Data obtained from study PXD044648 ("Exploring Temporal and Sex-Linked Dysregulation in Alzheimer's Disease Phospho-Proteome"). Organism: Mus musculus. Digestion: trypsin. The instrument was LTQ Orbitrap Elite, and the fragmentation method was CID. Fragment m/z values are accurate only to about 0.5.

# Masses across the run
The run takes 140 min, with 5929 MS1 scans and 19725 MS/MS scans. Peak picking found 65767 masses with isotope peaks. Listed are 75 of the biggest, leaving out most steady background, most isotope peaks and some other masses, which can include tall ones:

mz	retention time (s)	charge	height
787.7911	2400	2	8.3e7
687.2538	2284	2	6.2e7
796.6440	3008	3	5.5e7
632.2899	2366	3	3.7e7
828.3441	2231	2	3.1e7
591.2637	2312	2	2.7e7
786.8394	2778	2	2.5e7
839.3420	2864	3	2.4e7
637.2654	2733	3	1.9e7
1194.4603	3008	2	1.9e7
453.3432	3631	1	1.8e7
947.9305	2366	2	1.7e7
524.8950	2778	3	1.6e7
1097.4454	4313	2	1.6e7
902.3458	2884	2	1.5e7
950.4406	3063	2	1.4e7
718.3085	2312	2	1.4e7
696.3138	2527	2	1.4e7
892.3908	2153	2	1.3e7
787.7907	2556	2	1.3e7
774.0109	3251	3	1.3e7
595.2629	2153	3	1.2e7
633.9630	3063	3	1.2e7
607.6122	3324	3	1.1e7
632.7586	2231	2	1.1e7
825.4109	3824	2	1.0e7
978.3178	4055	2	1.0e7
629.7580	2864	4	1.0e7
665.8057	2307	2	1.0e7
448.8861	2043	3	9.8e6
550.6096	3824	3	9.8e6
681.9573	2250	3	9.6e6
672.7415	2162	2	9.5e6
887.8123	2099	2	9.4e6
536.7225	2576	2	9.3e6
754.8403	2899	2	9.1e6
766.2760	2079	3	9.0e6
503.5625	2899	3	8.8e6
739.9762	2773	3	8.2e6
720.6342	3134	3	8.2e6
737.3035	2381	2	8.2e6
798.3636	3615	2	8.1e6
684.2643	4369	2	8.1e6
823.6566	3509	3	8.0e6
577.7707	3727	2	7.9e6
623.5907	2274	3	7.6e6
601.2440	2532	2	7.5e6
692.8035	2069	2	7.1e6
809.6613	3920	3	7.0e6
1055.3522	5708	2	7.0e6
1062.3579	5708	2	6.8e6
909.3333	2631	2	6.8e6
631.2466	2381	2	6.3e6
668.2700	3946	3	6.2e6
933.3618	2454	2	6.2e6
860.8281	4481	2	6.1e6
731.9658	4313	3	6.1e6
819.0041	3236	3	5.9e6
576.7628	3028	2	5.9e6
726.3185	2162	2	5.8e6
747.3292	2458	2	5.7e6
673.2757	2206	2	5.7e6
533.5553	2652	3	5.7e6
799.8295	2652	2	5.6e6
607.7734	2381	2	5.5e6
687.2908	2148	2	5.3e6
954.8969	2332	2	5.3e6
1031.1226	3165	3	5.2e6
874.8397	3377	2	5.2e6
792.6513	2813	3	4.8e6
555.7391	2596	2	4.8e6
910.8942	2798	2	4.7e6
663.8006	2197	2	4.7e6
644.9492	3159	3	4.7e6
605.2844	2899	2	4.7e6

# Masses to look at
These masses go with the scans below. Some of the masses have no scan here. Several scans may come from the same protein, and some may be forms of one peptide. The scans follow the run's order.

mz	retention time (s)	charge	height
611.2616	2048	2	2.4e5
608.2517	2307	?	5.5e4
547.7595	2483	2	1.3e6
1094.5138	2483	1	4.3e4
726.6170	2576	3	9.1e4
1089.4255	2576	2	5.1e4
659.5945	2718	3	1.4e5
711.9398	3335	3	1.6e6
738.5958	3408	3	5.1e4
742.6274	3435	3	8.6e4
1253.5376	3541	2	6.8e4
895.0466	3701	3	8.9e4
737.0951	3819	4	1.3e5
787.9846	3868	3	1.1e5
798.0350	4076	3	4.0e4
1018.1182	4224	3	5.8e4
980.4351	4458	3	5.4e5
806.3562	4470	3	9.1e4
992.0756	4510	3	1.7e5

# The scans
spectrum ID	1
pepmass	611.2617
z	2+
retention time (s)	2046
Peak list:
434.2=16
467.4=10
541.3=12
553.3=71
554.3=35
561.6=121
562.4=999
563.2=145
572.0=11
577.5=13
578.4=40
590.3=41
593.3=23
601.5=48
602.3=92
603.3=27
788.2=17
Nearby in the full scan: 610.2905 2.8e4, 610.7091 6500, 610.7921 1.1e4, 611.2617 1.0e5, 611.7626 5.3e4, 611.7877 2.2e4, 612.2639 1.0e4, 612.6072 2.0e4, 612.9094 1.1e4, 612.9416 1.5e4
Call: RYVS(+79.97)SDGTEK, very low; else RYVSS(+79.97)DGTEK, very low; else RY(+79.97)VSSDGTEK, very low
Protein: Ankyrin-2 (Ank2, Q8C8R3), if the peptide is right
Peak assignments for the first candidate:
562.4 → precursor-H3PO4 2+
602.3 → precursor-H2O 2+

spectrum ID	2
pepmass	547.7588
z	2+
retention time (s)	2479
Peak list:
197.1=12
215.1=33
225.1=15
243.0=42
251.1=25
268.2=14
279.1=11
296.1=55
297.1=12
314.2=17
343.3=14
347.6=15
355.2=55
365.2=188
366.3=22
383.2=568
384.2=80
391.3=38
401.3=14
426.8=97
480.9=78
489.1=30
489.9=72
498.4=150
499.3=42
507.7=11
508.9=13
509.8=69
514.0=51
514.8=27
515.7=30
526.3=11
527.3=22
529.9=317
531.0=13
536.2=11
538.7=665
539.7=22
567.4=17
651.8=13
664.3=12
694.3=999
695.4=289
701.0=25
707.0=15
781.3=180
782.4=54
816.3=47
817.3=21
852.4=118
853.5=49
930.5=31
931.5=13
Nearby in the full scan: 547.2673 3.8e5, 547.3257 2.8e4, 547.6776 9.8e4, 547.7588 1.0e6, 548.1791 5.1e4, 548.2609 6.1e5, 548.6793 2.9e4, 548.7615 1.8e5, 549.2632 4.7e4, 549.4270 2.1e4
Call: EIASPSS(+79.97)PVK, fairly high; else EIASPS(+79.97)SPVK, very low
Protein: Ankyrin-2 (Ank2, Q8C8R3)
Peak assignments for the first candidate:
215.1 → a2
243.0 → b2
296.1 → b3-H2O
383.2 → b4-H2O
384.2 → b4-H2O isotope
391.3 → y7 2+
426.8 → y8 2+
498.4 → b5
538.7 → precursor-H2O 2+
694.3 → y6
695.4 → y6 isotope
781.3 → y7
782.4 → y7 isotope
852.4 → y8
853.5 → y8 isotope
930.5 → b9-H2O
931.5 → b9-H2O isotope

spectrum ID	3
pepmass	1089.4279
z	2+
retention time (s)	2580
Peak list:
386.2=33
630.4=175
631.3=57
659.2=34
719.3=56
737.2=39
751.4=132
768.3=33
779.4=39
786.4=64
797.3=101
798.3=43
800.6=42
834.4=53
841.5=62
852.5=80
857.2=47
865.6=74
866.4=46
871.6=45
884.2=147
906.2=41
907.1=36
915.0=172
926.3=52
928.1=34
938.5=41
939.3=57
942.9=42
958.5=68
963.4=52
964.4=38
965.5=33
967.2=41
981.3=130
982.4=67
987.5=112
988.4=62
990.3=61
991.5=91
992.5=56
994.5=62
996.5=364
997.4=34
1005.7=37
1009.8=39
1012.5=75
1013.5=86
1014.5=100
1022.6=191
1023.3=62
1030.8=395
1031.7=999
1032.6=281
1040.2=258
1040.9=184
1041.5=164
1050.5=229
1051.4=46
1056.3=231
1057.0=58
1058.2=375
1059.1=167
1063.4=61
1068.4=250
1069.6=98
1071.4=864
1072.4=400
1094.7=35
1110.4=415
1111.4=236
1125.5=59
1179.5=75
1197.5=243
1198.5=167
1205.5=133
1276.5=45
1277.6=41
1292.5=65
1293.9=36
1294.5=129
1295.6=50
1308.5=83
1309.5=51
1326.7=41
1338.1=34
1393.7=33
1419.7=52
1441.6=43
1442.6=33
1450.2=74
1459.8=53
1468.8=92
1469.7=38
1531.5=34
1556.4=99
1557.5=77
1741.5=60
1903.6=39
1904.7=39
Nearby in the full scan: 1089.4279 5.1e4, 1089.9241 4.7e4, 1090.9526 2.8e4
Call: SVYSGQDDESPESS(+79.97)PEEQK, high
Protein: Ankyrin-2 (Ank2, Q8C8R3)
Peak assignments:
386.2 → y3-H2O
630.4 → y5
631.3 → y5 isotope
719.3 → b7-H2O
737.2 → b7
786.4 → y7-H3PO4
797.3 → y6
798.3 → y6 isotope
834.4 → b8-H2O
884.2 → y7
915.0 → y16 2+
963.4 → b9-H2O
981.3 → b9
982.4 → b9 isotope
987.5 → y17-H2O 2+
996.5 → y17 2+
1012.5 → y9-H3PO4
1013.5 → y8
1040.9 → precursor-H3PO4 2+
1050.5 → b10-H2O
1068.4 → b10
1069.6 → b10 isotope
1110.4 → y9
1111.4 → y9 isotope
1179.5 → y10-H2O
1197.5 → y10
1198.5 → y10 isotope
1276.5 → b12-H2O
1294.5 → b12
1295.6 → b12 isotope
1308.5 → y11-H2O
1441.6 → y12
1442.6 → y12 isotope
1531.5 → b14-NH3
1556.4 → y13
1557.5 → y13 isotope
1903.6 → b17
1904.7 → b17 isotope

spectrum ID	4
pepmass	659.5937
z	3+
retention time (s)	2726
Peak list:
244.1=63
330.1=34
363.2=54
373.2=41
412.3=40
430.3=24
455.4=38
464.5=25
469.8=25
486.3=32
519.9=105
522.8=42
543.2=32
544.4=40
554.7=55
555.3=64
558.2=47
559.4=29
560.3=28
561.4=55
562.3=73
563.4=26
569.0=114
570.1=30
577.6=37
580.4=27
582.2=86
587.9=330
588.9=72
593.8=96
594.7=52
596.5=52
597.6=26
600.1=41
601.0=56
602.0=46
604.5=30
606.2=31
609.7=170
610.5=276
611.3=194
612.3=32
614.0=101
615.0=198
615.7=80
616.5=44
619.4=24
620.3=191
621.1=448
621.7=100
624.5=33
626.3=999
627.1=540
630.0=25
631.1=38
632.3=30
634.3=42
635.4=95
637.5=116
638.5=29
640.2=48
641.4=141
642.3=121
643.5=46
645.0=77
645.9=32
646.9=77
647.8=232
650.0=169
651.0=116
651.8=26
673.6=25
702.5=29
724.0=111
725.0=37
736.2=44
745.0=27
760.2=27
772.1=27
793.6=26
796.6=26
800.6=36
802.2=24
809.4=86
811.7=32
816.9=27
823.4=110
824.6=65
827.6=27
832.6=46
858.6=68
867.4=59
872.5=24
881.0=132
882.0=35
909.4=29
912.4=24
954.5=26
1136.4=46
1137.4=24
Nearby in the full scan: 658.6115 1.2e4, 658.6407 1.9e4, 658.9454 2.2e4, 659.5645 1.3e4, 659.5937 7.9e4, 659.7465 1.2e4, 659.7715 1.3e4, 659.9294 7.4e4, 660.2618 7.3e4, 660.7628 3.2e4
Call: ESPC(+57.02)RDS(+79.97)LESS(+79.97)PVEPK, medium; else ES(+79.97)PC(+57.02)RDSLESS(+79.97)PVEPK, very low
Protein: Ankyrin-2 (Ank2, Q8C8R3)
Peak assignments for the first candidate:
244.1 → y2
587.9 → y14 3+
621.1 → b10 2+
823.4 → y7
824.6 → y7 isotope
881.0 → y14 2+
912.4 → b7

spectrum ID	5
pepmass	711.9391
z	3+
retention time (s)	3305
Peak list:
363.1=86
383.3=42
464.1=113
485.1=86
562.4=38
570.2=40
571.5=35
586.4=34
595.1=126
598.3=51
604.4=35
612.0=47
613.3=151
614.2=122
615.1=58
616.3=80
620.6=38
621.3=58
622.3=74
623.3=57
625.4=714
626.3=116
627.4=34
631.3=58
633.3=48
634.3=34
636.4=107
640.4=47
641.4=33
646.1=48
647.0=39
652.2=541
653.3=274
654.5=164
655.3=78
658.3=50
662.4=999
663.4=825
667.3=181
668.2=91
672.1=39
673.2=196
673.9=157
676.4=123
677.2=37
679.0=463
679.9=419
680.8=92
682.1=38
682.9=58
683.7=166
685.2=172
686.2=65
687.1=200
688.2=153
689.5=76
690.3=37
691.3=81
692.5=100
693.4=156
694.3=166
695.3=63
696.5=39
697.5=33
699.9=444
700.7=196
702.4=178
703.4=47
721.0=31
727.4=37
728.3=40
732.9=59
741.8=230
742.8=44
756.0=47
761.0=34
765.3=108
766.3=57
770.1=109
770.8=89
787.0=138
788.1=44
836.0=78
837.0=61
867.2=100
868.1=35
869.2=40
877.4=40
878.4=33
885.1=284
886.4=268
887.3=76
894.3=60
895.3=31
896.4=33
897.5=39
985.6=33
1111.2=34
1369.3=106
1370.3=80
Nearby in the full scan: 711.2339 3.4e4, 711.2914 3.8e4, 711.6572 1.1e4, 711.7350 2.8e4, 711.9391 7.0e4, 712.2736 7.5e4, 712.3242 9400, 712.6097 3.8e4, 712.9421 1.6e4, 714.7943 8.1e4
Call: ESES(+79.97)DQEPEEEIGMTSEK, low; else ES(+79.97)ESDQEPEEEIGMTSEK, low
Protein: Ankyrin-2 (Ank2, Q8C8R3)
Peak assignments for the first candidate:
363.1 → y3
464.1 → y4
595.1 → y5
616.3 → y11-H2O 2+
625.4 → y11 2+
636.4 → b11-H3PO4 2+
652.2 → y6
653.3 → y6 isotope
658.3 → b6-H3PO4
676.4 → b11-H2O 2+
679.0 → precursor-H3PO4 3+
685.2 → b11 2+
741.8 → b12 2+
765.3 → y7
766.3 → y7 isotope
770.1 → b13 2+
787.0 → b14-H3PO4 2+
867.2 → b7-H2O
868.1 → b7-H2O isotope
885.1 → b7
894.3 → y8
895.3 → y8 isotope
1111.2 → b9
1369.3 → b11
1370.3 → b11 isotope

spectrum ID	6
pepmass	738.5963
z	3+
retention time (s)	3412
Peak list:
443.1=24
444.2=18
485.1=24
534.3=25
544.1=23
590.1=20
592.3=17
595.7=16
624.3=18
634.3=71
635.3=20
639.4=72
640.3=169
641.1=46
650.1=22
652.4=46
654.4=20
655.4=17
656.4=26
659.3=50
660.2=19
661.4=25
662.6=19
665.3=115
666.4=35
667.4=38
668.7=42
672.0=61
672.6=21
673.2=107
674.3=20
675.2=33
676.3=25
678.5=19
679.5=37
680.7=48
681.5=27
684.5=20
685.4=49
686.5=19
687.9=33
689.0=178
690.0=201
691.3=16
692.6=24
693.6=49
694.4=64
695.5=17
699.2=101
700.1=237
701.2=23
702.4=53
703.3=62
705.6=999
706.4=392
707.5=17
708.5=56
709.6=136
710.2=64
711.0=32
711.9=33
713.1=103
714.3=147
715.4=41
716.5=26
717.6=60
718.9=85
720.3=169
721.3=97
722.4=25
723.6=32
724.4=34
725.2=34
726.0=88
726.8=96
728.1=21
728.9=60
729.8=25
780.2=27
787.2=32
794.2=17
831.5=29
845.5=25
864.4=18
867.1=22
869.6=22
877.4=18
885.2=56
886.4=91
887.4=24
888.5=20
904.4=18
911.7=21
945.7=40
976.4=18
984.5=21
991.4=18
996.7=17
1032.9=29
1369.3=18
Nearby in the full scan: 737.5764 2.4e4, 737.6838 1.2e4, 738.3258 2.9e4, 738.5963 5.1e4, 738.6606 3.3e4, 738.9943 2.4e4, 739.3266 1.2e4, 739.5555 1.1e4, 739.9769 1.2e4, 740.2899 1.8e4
Call: ESES(+79.97)DQEPEEEIGMTS(+79.97)EK, very low; else ES(+79.97)ESDQEPEEEIGMTS(+79.97)EK, very low; else ESES(+79.97)DQEPEEEIGMT(+79.97)SEK, very low; else ES(+79.97)ESDQEPEEEIGMT(+79.97)SEK, very low
Protein: Ankyrin-2 (Ank2, Q8C8R3)
Peak assignments for the first candidate:
443.1 → y3
634.3 → y6-H3PO4
635.3 → y6-H3PO4 isotope
665.3 → y11 2+
675.2 → y5
705.6 → precursor-H3PO4 3+
714.3 → y6-H2O
715.4 → y6-H2O isotope
885.2 → b7
886.4 → b15 2+

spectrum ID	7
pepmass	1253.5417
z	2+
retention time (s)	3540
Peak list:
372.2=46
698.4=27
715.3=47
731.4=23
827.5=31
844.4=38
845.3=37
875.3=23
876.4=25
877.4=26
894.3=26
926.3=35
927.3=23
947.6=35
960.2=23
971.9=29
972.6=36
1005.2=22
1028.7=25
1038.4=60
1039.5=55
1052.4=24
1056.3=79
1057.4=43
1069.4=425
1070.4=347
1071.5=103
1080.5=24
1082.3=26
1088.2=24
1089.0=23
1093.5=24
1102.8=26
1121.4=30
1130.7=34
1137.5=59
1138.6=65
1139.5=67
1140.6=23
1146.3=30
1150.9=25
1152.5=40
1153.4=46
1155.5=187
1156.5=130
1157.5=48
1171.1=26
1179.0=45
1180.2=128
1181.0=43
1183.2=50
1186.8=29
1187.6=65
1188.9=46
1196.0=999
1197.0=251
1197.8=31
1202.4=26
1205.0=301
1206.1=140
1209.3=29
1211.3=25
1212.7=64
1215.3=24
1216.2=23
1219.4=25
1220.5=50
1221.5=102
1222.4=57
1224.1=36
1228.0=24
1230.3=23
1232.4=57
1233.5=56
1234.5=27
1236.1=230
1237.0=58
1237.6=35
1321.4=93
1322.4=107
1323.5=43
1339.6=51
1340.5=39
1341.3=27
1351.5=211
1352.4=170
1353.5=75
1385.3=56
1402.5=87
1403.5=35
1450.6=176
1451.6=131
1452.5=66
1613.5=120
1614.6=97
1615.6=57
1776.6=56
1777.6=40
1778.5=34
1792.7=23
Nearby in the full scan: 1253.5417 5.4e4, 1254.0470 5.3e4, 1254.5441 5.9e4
Call: TQDQQEYYVTT(+79.97)PGAEVEDPQK, fairly high; else TQDQQEYYVT(+79.97)TPGAEVEDPQK, very low
Protein: Ankyrin-2 (Ank2, Q8C8R3)
Peak assignments for the first candidate:
372.2 → y3
698.4 → y6-NH3
715.3 → y6
844.4 → y7
875.3 → b7-H2O
876.4 → b7-NH3
1038.4 → b8-H2O
1052.4 → y10-NH3
1056.3 → b8
1057.4 → b8 isotope
1069.4 → y10
1070.4 → y10 isotope
1137.5 → b9-H2O
1152.5 → y11-H3PO4
1155.5 → b9
1156.5 → b9 isotope
1205.0 → precursor-H3PO4 2+
1232.4 → y11-H2O
1339.6 → b11-H3PO4
1340.5 → b11-H3PO4 isotope
1351.5 → y12
1352.4 → y12 isotope
1450.6 → y13
1451.6 → y13 isotope
1613.5 → y14
1614.6 → y14 isotope
1792.7 → b16-H3PO4

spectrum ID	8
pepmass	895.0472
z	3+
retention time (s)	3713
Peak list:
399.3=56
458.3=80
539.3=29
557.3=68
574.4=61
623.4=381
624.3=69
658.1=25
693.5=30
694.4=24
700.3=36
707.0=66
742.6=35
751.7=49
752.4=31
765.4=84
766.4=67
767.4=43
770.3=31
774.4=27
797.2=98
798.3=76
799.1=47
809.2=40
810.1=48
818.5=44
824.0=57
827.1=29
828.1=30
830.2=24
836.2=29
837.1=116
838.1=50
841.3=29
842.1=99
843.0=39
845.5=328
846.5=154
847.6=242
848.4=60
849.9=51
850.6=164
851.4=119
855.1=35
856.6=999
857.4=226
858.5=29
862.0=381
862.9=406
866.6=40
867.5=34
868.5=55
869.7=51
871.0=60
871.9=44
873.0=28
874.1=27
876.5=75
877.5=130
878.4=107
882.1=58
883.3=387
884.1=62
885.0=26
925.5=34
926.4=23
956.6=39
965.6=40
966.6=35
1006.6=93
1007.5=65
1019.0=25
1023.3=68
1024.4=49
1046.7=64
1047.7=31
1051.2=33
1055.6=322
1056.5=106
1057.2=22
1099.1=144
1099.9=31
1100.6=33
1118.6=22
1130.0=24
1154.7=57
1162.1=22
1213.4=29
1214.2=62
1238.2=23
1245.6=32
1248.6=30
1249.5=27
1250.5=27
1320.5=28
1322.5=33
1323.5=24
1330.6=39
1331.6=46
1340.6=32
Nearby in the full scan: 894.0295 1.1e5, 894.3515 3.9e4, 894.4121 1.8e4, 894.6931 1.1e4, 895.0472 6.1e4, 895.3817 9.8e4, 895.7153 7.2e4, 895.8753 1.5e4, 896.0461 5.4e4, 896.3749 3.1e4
Call: QETQSPTMSPLAS(+79.97)PPSS(+79.97)PPHYQR, medium; else QETQSPTMSPLAS(+79.97)PPS(+79.97)SPPHYQR, very low
Protein: RalBP1-associated Eps domain-containing protein 2 (Reps2, Q80XA6)
Peak assignments for the first candidate:
623.4 → y10 2+
700.3 → y5
797.2 → y6
842.1 → y15-H3PO4 2+
847.6 → y14 2+
862.0 → precursor-H3PO4 3+
1006.6 → y18-H3PO4 2+
1055.6 → y18 2+
1099.1 → y19 2+
1245.6 → y10
1340.6 → b13-H3PO4

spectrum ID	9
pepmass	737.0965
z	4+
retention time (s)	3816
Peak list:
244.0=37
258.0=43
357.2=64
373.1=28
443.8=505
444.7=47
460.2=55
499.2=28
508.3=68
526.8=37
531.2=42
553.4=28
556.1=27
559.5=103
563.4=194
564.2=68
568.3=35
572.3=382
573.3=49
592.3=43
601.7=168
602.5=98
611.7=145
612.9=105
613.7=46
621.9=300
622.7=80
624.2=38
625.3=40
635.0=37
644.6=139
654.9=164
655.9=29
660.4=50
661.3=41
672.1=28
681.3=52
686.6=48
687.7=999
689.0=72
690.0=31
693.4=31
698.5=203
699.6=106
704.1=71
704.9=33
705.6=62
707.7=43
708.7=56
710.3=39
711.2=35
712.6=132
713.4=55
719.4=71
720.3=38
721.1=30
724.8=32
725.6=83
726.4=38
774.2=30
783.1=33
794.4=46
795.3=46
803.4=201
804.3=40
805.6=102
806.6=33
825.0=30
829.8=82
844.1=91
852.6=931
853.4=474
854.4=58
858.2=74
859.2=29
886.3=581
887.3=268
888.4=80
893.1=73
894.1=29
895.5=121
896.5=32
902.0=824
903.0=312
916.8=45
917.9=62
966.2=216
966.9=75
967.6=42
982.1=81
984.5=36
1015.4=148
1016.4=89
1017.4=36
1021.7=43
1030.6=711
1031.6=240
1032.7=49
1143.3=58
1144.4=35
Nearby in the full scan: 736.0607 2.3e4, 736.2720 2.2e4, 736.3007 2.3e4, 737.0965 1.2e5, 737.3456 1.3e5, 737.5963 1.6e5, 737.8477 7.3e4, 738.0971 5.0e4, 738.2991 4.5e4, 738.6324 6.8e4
Call: PC(+57.02)LQT(+79.97)PVTSERGSPIVQEPEEASEPK, medium; else PC(+57.02)LQTPVTSERGS(+79.97)PIVQEPEEASEPK, very low
Protein: Ankyrin-2 (Ank2, Q8C8R3)
Peak assignments for the first candidate:
244.0 → y2
258.0 → b2
443.8 → y8 2+
460.2 → y4
499.2 → b4
572.3 → y10 2+
621.9 → y11 2+
654.9 → b12-H3PO4 2+
660.4 → y6
698.5 → b13-H3PO4 2+
712.6 → precursor-H3PO4 4+
803.4 → b15-H3PO4 2+
852.6 → b15 2+
886.3 → y8
887.3 → y8 isotope
902.0 → b16 2+
966.2 → b17 2+
1015.4 → y9
1016.4 → y9 isotope
1030.6 → b18 2+

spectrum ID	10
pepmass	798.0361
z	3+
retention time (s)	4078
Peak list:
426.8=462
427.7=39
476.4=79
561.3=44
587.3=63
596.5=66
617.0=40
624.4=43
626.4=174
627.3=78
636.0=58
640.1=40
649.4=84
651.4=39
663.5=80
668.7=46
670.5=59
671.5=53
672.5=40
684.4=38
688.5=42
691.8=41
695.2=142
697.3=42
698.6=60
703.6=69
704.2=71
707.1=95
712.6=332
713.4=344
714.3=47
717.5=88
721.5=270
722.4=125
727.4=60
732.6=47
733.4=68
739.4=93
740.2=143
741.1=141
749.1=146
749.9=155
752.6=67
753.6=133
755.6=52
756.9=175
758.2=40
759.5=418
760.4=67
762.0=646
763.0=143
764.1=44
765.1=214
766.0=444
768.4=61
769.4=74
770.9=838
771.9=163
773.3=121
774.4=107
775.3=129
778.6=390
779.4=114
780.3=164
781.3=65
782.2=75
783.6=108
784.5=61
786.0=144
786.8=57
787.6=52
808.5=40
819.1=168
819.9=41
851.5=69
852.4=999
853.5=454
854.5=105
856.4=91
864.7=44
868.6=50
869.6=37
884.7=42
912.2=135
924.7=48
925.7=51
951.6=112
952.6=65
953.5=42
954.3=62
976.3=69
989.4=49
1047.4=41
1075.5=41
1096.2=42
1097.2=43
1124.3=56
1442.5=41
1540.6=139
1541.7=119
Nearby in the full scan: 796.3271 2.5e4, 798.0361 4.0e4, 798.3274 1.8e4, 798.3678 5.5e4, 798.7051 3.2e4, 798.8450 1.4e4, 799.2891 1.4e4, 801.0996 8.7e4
Call: GSS(+79.97)EESVDEDRGLVPEPLPTAK, medium; else GS(+79.97)SEESVDEDRGLVPEPLPTAK, very low
Protein: Ankyrin-2 (Ank2, Q8C8R3)
Peak assignments for the first candidate:
426.8 → y12 3+ or y8 2+
561.3 → y11 2+
587.3 → b11-H3PO4 2+
626.4 → y6
627.3 → y6 isotope
712.6 → b13-H2O 2+ or b13-NH3 2+
721.5 → b13 2+
770.9 → b14 2+
773.3 → b8-H3PO4
819.1 → y15 2+
852.4 → y8
853.5 → y8 isotope
868.6 → y16 2+
912.2 → y17 2+
951.6 → y9
952.6 → y9 isotope
1075.5 → y20-H3PO4 2+
1540.6 → b14
1541.7 → b14 isotope

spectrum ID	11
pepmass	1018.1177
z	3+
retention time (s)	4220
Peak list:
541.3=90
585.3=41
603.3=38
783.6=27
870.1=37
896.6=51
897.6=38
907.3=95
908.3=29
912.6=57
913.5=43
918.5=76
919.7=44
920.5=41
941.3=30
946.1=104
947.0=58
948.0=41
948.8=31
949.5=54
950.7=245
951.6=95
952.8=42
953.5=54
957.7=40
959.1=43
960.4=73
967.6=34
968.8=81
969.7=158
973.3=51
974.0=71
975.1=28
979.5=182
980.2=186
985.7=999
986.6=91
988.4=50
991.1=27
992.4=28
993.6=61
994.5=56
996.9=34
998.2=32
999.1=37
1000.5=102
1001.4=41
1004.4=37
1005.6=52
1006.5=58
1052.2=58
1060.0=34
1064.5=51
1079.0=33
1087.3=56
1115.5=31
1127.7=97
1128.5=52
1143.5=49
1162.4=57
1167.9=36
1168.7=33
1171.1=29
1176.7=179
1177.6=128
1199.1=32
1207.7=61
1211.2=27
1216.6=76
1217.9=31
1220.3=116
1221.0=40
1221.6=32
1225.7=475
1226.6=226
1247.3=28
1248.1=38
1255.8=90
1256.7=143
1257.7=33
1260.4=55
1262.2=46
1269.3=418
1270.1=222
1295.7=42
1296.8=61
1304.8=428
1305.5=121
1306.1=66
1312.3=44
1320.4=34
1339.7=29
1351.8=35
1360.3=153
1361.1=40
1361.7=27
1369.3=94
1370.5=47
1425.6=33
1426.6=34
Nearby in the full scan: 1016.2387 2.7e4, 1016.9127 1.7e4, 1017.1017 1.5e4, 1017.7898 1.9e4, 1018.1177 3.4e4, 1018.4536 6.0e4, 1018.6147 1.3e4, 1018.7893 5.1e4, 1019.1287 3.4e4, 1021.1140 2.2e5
Call: DSLEASPVLEDNSSHKT(+79.97)PDS(+79.97)LEPSPLK, very low; else DSLEASPVLEDNSS(+79.97)HKTPDS(+79.97)LEPSPLK, very low; else DSLEASPVLEDNS(+79.97)SHKTPDS(+79.97)LEPSPLK, very low
Protein: Ankyrin-2 (Ank2, Q8C8R3)
Peak assignments for the first candidate:
541.3 → y5
603.3 → b6
783.6 → y7
912.6 → b9
946.1 → b17 2+
950.7 → y25 3+ or y8
967.6 → y9-H3PO4
969.7 → b26 3+
980.2 → y26 3+
985.7 → precursor-H3PO4 3+
1064.5 → y10-H3PO4
1127.7 → y19 2+
1176.7 → y21-H3PO4 2+ or y20 2+
1207.7 → b22-H3PO4 2+
1220.3 → y22-H3PO4 2+
1225.7 → y21 2+
1256.7 → b22 2+
1269.3 → y22 2+
1304.8 → y23 2+
1305.5 → b23 2+
1360.3 → y24-H2O 2+
1369.3 → y24 2+

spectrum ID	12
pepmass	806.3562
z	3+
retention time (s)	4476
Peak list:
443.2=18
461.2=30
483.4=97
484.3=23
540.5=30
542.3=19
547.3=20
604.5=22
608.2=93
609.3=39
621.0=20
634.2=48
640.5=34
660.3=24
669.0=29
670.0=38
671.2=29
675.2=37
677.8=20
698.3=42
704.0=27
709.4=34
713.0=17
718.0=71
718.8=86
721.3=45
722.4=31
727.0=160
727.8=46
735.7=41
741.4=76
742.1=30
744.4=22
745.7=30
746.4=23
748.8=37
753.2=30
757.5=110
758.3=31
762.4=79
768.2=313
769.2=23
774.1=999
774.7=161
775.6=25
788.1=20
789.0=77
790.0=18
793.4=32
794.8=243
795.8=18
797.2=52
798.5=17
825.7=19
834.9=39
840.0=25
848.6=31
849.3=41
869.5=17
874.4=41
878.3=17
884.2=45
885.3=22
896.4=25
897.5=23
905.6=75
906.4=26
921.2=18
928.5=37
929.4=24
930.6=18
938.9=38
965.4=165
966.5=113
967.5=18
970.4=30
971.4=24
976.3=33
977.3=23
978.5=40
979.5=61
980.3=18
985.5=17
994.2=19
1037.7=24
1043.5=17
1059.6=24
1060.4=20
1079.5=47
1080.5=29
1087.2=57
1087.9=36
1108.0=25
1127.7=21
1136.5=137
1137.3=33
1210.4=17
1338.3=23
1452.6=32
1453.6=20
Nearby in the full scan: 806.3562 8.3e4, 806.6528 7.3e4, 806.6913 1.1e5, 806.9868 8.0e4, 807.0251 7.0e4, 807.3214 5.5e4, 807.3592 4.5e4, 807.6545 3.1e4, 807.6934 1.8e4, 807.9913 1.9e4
Call: TPTEEGT(+79.97)PTSEQNPFLFQEGK, low; else T(+79.97)PTEEGTPTSEQNPFLFQEGK, very low; else TPT(+79.97)EEGTPTSEQNPFLFQEGK, very low
Protein: Ankyrin-2 (Ank2, Q8C8R3)
Peak assignments for the first candidate:
461.2 → y4
483.4 → y8 2+
608.2 → y5
609.3 → y5 isotope
669.0 → y11 2+
721.3 → y6
727.0 → b13 2+
768.2 → a7
774.1 → precursor-H3PO4 3+
965.4 → y8
966.5 → y8 isotope
1079.5 → y9
1080.5 → y9 isotope
1136.5 → b20 2+
1210.4 → b11
1338.3 → b12
1452.6 → b13
1453.6 → b13 isotope

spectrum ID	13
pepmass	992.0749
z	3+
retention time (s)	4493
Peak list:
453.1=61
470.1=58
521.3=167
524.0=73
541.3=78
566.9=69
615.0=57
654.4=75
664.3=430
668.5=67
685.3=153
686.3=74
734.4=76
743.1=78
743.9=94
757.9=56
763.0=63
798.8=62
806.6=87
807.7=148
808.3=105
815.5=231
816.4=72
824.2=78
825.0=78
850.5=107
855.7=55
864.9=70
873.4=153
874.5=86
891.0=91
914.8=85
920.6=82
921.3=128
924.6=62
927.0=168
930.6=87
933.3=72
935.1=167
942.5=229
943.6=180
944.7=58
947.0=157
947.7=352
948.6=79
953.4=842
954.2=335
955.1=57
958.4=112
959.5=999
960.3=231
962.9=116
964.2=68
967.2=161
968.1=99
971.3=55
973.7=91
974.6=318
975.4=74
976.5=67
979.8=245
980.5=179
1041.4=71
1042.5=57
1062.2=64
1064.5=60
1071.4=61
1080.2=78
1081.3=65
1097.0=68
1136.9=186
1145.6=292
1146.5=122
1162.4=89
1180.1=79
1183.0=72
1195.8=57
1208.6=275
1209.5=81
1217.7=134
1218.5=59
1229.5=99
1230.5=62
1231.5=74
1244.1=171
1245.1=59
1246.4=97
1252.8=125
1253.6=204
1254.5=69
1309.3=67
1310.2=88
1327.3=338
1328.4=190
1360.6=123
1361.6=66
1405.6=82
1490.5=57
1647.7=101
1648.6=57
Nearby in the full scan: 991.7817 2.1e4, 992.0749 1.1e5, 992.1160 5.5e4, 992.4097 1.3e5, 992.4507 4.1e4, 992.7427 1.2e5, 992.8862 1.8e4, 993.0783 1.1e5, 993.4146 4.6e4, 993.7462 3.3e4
Call: QEVIAGSPC(+57.02)SSLMEGTPQIS(+79.97)SEES(+79.97)YK, very low; else QEVIAGSPC(+57.02)SSLMEGTPQISS(+79.97)EES(+79.97)YK, very low; else QEVIAGSPC(+57.02)SSLMEGTPQIS(+79.97)S(+79.97)EESYK, very low; else QEVIAGSPC(+57.02)SSLMEGTPQIS(+79.97)SEESY(+79.97)K, very low
Protein: Ankyrin-2 (Ank2, Q8C8R3), if the peptide is right
Peak assignments for the first candidate:
470.1 → b4
541.3 → b5
566.9 → y9-H3PO4 2+
664.3 → y10 2+
685.3 → b7
686.3 → b7 isotope
807.7 → y13 2+
815.5 → b16-H2O 2+
942.5 → b9
959.5 → precursor-H3PO4 3+
971.3 → y7-H2O
973.7 → y16 2+
1071.4 → b21-H3PO4 2+
1145.6 → y19 2+
1208.6 → y21-H2O 2+
1217.7 → y21 2+
1229.5 → b12 or y10-H3PO4
1244.1 → y22-H2O 2+
1327.3 → y10
1328.4 → y10 isotope
1360.6 → b13
1361.6 → b13 isotope
1405.6 → b25-H2O 2+
1647.7 → b16 or y14-H3PO4

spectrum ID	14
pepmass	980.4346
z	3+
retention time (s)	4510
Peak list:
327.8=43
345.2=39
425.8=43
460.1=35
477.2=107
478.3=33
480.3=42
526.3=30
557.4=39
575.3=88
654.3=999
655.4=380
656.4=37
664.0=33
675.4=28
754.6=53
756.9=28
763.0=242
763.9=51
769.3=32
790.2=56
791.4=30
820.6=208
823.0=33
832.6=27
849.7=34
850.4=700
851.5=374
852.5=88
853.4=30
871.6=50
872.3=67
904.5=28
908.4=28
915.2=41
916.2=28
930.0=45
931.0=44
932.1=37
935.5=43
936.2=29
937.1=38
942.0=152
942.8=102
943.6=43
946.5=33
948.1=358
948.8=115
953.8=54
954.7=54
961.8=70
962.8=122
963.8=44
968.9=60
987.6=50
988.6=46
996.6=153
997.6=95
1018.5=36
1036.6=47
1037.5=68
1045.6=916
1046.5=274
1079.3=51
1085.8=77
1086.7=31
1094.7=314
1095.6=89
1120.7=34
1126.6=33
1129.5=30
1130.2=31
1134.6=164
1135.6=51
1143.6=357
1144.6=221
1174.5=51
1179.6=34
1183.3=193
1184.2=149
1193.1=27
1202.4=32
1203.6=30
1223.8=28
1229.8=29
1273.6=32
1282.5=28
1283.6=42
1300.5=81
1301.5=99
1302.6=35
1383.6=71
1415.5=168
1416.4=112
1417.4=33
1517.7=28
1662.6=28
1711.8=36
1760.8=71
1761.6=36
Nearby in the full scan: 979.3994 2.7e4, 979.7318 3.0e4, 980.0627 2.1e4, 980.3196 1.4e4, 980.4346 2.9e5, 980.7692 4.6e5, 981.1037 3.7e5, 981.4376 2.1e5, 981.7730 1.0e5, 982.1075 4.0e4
Call: TYET(+79.97)PPPS(+79.97)PGLDPTFSNQPVPPDAVR, medium; else T(+79.97)YETPPPS(+79.97)PGLDPTFSNQPVPPDAVR, very low; else TY(+79.97)ETPPPS(+79.97)PGLDPTFSNQPVPPDAVR, very low
Protein: MAGUK p55 subfamily member 2 (Mpp2, Q9WV34)
Peak assignments for the first candidate:
345.2 → y3
460.1 → y4
477.2 → b4-H3PO4
478.3 → b4-H3PO4 isotope
557.4 → y5
575.3 → b4
654.3 → y6
655.4 → y6 isotope
756.9 → b13 2+
763.0 → y14 2+
769.3 → b6
820.6 → y15 2+
850.4 → y8
851.5 → y8 isotope
935.5 → b8-H3PO4
948.1 → precursor-H3PO4 3+
996.6 → b18-H3PO4 2+
1045.6 → b18 2+
1130.2 → b9
1134.6 → y21 2+ or b20-H2O 2+
1143.6 → b20 2+
1179.6 → y11
1183.3 → y22 2+ or b21-H2O 2+
1202.4 → b11-H3PO4
1203.6 → b11-H3PO4 isotope
1273.6 → y23 2+
1282.5 → b11-H2O
1300.5 → b11
1415.5 → b12
1416.4 → b12 isotope
1662.6 → b15-H3PO4
1760.8 → b15

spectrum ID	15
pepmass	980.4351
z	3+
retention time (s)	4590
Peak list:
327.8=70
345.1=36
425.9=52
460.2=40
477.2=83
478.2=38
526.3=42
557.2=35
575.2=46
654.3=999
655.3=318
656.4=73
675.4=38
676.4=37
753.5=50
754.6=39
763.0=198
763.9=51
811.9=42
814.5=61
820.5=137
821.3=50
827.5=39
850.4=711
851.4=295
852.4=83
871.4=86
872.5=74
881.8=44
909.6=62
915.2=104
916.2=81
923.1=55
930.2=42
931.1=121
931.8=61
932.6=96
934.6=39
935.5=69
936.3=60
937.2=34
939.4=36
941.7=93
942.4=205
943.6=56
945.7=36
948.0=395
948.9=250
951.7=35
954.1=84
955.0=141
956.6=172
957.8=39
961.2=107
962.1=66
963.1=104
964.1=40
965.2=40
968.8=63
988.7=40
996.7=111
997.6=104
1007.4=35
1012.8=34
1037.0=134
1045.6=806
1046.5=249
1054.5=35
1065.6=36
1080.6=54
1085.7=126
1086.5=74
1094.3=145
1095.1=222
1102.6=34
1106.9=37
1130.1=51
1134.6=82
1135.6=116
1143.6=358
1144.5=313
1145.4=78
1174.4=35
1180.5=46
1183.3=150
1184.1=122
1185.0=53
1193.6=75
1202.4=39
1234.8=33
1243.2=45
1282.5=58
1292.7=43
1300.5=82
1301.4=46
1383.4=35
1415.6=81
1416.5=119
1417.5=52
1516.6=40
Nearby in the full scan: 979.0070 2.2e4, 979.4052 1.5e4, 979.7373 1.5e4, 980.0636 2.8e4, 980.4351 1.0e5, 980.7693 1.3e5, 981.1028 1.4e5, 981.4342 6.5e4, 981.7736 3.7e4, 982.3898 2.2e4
Call: TYET(+79.97)PPPS(+79.97)PGLDPTFSNQPVPPDAVR, low; else T(+79.97)YETPPPS(+79.97)PGLDPTFSNQPVPPDAVR, very low; else TY(+79.97)ETPPPS(+79.97)PGLDPTFSNQPVPPDAVR, very low
Protein: MAGUK p55 subfamily member 2 (Mpp2, Q9WV34)
Peak assignments for the first candidate:
345.1 → y3
460.2 → y4
477.2 → b4-H3PO4
575.2 → b4
654.3 → y6
655.3 → y6 isotope
753.5 → y7
763.0 → y14 2+
820.5 → y15 2+
850.4 → y8
851.4 → y8 isotope
932.6 → b17-H3PO4 2+
935.5 → b8-H3PO4
948.0 → precursor-H3PO4 3+
954.1 → y18 2+
988.7 → y19-H3PO4 2+
996.7 → b18-H3PO4 2+
1045.6 → b18 2+
1094.3 → b19 2+ or b20-H3PO4 2+
1134.6 → y21 2+ or b20-H2O 2+
1143.6 → b20 2+
1183.3 → y22 2+ or b21-H2O 2+
1202.4 → b11-H3PO4
1282.5 → b11-H2O
1300.5 → b11
1301.4 → b11 isotope
1415.6 → b12

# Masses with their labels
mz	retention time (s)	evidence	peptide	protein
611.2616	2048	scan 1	RYVS(+79.97)SDGTEK (only a guess)	Ank2, if the peptide is right
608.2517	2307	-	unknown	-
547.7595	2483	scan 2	EIASPSS(+79.97)PVK (site uncertain)	Ank2
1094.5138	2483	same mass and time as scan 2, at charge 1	EIASPSS(+79.97)PVK (site uncertain)	Ank2
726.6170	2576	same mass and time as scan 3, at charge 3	SVYSGQDDESPESS(+79.97)PEEQK	Ank2
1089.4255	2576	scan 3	SVYSGQDDESPESS(+79.97)PEEQK	Ank2
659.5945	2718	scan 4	ESPC(+57.02)RDS(+79.97)LESS(+79.97)PVEPK (site uncertain)	Ank2
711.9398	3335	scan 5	ESES(+79.97)DQEPEEEIGMTSEK (site uncertain)	Ank2
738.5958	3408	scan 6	ESES(+79.97)DQEPEEEIGMTS(+79.97)EK (site uncertain)	Ank2
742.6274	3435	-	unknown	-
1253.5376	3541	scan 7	TQDQQEYYVTT(+79.97)PGAEVEDPQK (site uncertain)	Ank2
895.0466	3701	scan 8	QETQSPTMSPLAS(+79.97)PPSS(+79.97)PPHYQR (site uncertain)	Reps2
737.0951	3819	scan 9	PC(+57.02)LQT(+79.97)PVTSERGSPIVQEPEEASEPK (site uncertain)	Ank2
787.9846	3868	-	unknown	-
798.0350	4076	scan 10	GSS(+79.97)EESVDEDRGLVPEPLPTAK (site uncertain)	Ank2
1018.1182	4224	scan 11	DSLEASPVLEDNSSHKT(+79.97)PDS(+79.97)LEPSPLK (site uncertain)	Ank2
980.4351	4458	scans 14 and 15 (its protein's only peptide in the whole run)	TYET(+79.97)PPPS(+79.97)PGLDPTFSNQPVPPDAVR (site uncertain)	Mpp2 (rests on one peptide)
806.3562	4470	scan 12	TPTEEGT(+79.97)PTSEQNPFLFQEGK (site uncertain)	Ank2
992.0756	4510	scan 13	QEVIAGSPC(+57.02)SSLMEGTPQIS(+79.97)SEES(+79.97)YK (only a guess)	Ank2, if the peptide is right

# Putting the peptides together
- Scans 2, 3, 4, 5, 6, 7, 9, 10, 11 and 12: 9 peptides of Ankyrin-2 (Ank2, Q8C8R3). These scans cover residues 1425-1442, 1698-1719, 2394-2436, 2821-2830, 3044-3064, 3217-3235, 3708-3728 and 3752-3777 of its 3898 residues. Scans 1 and 13 may belong here too.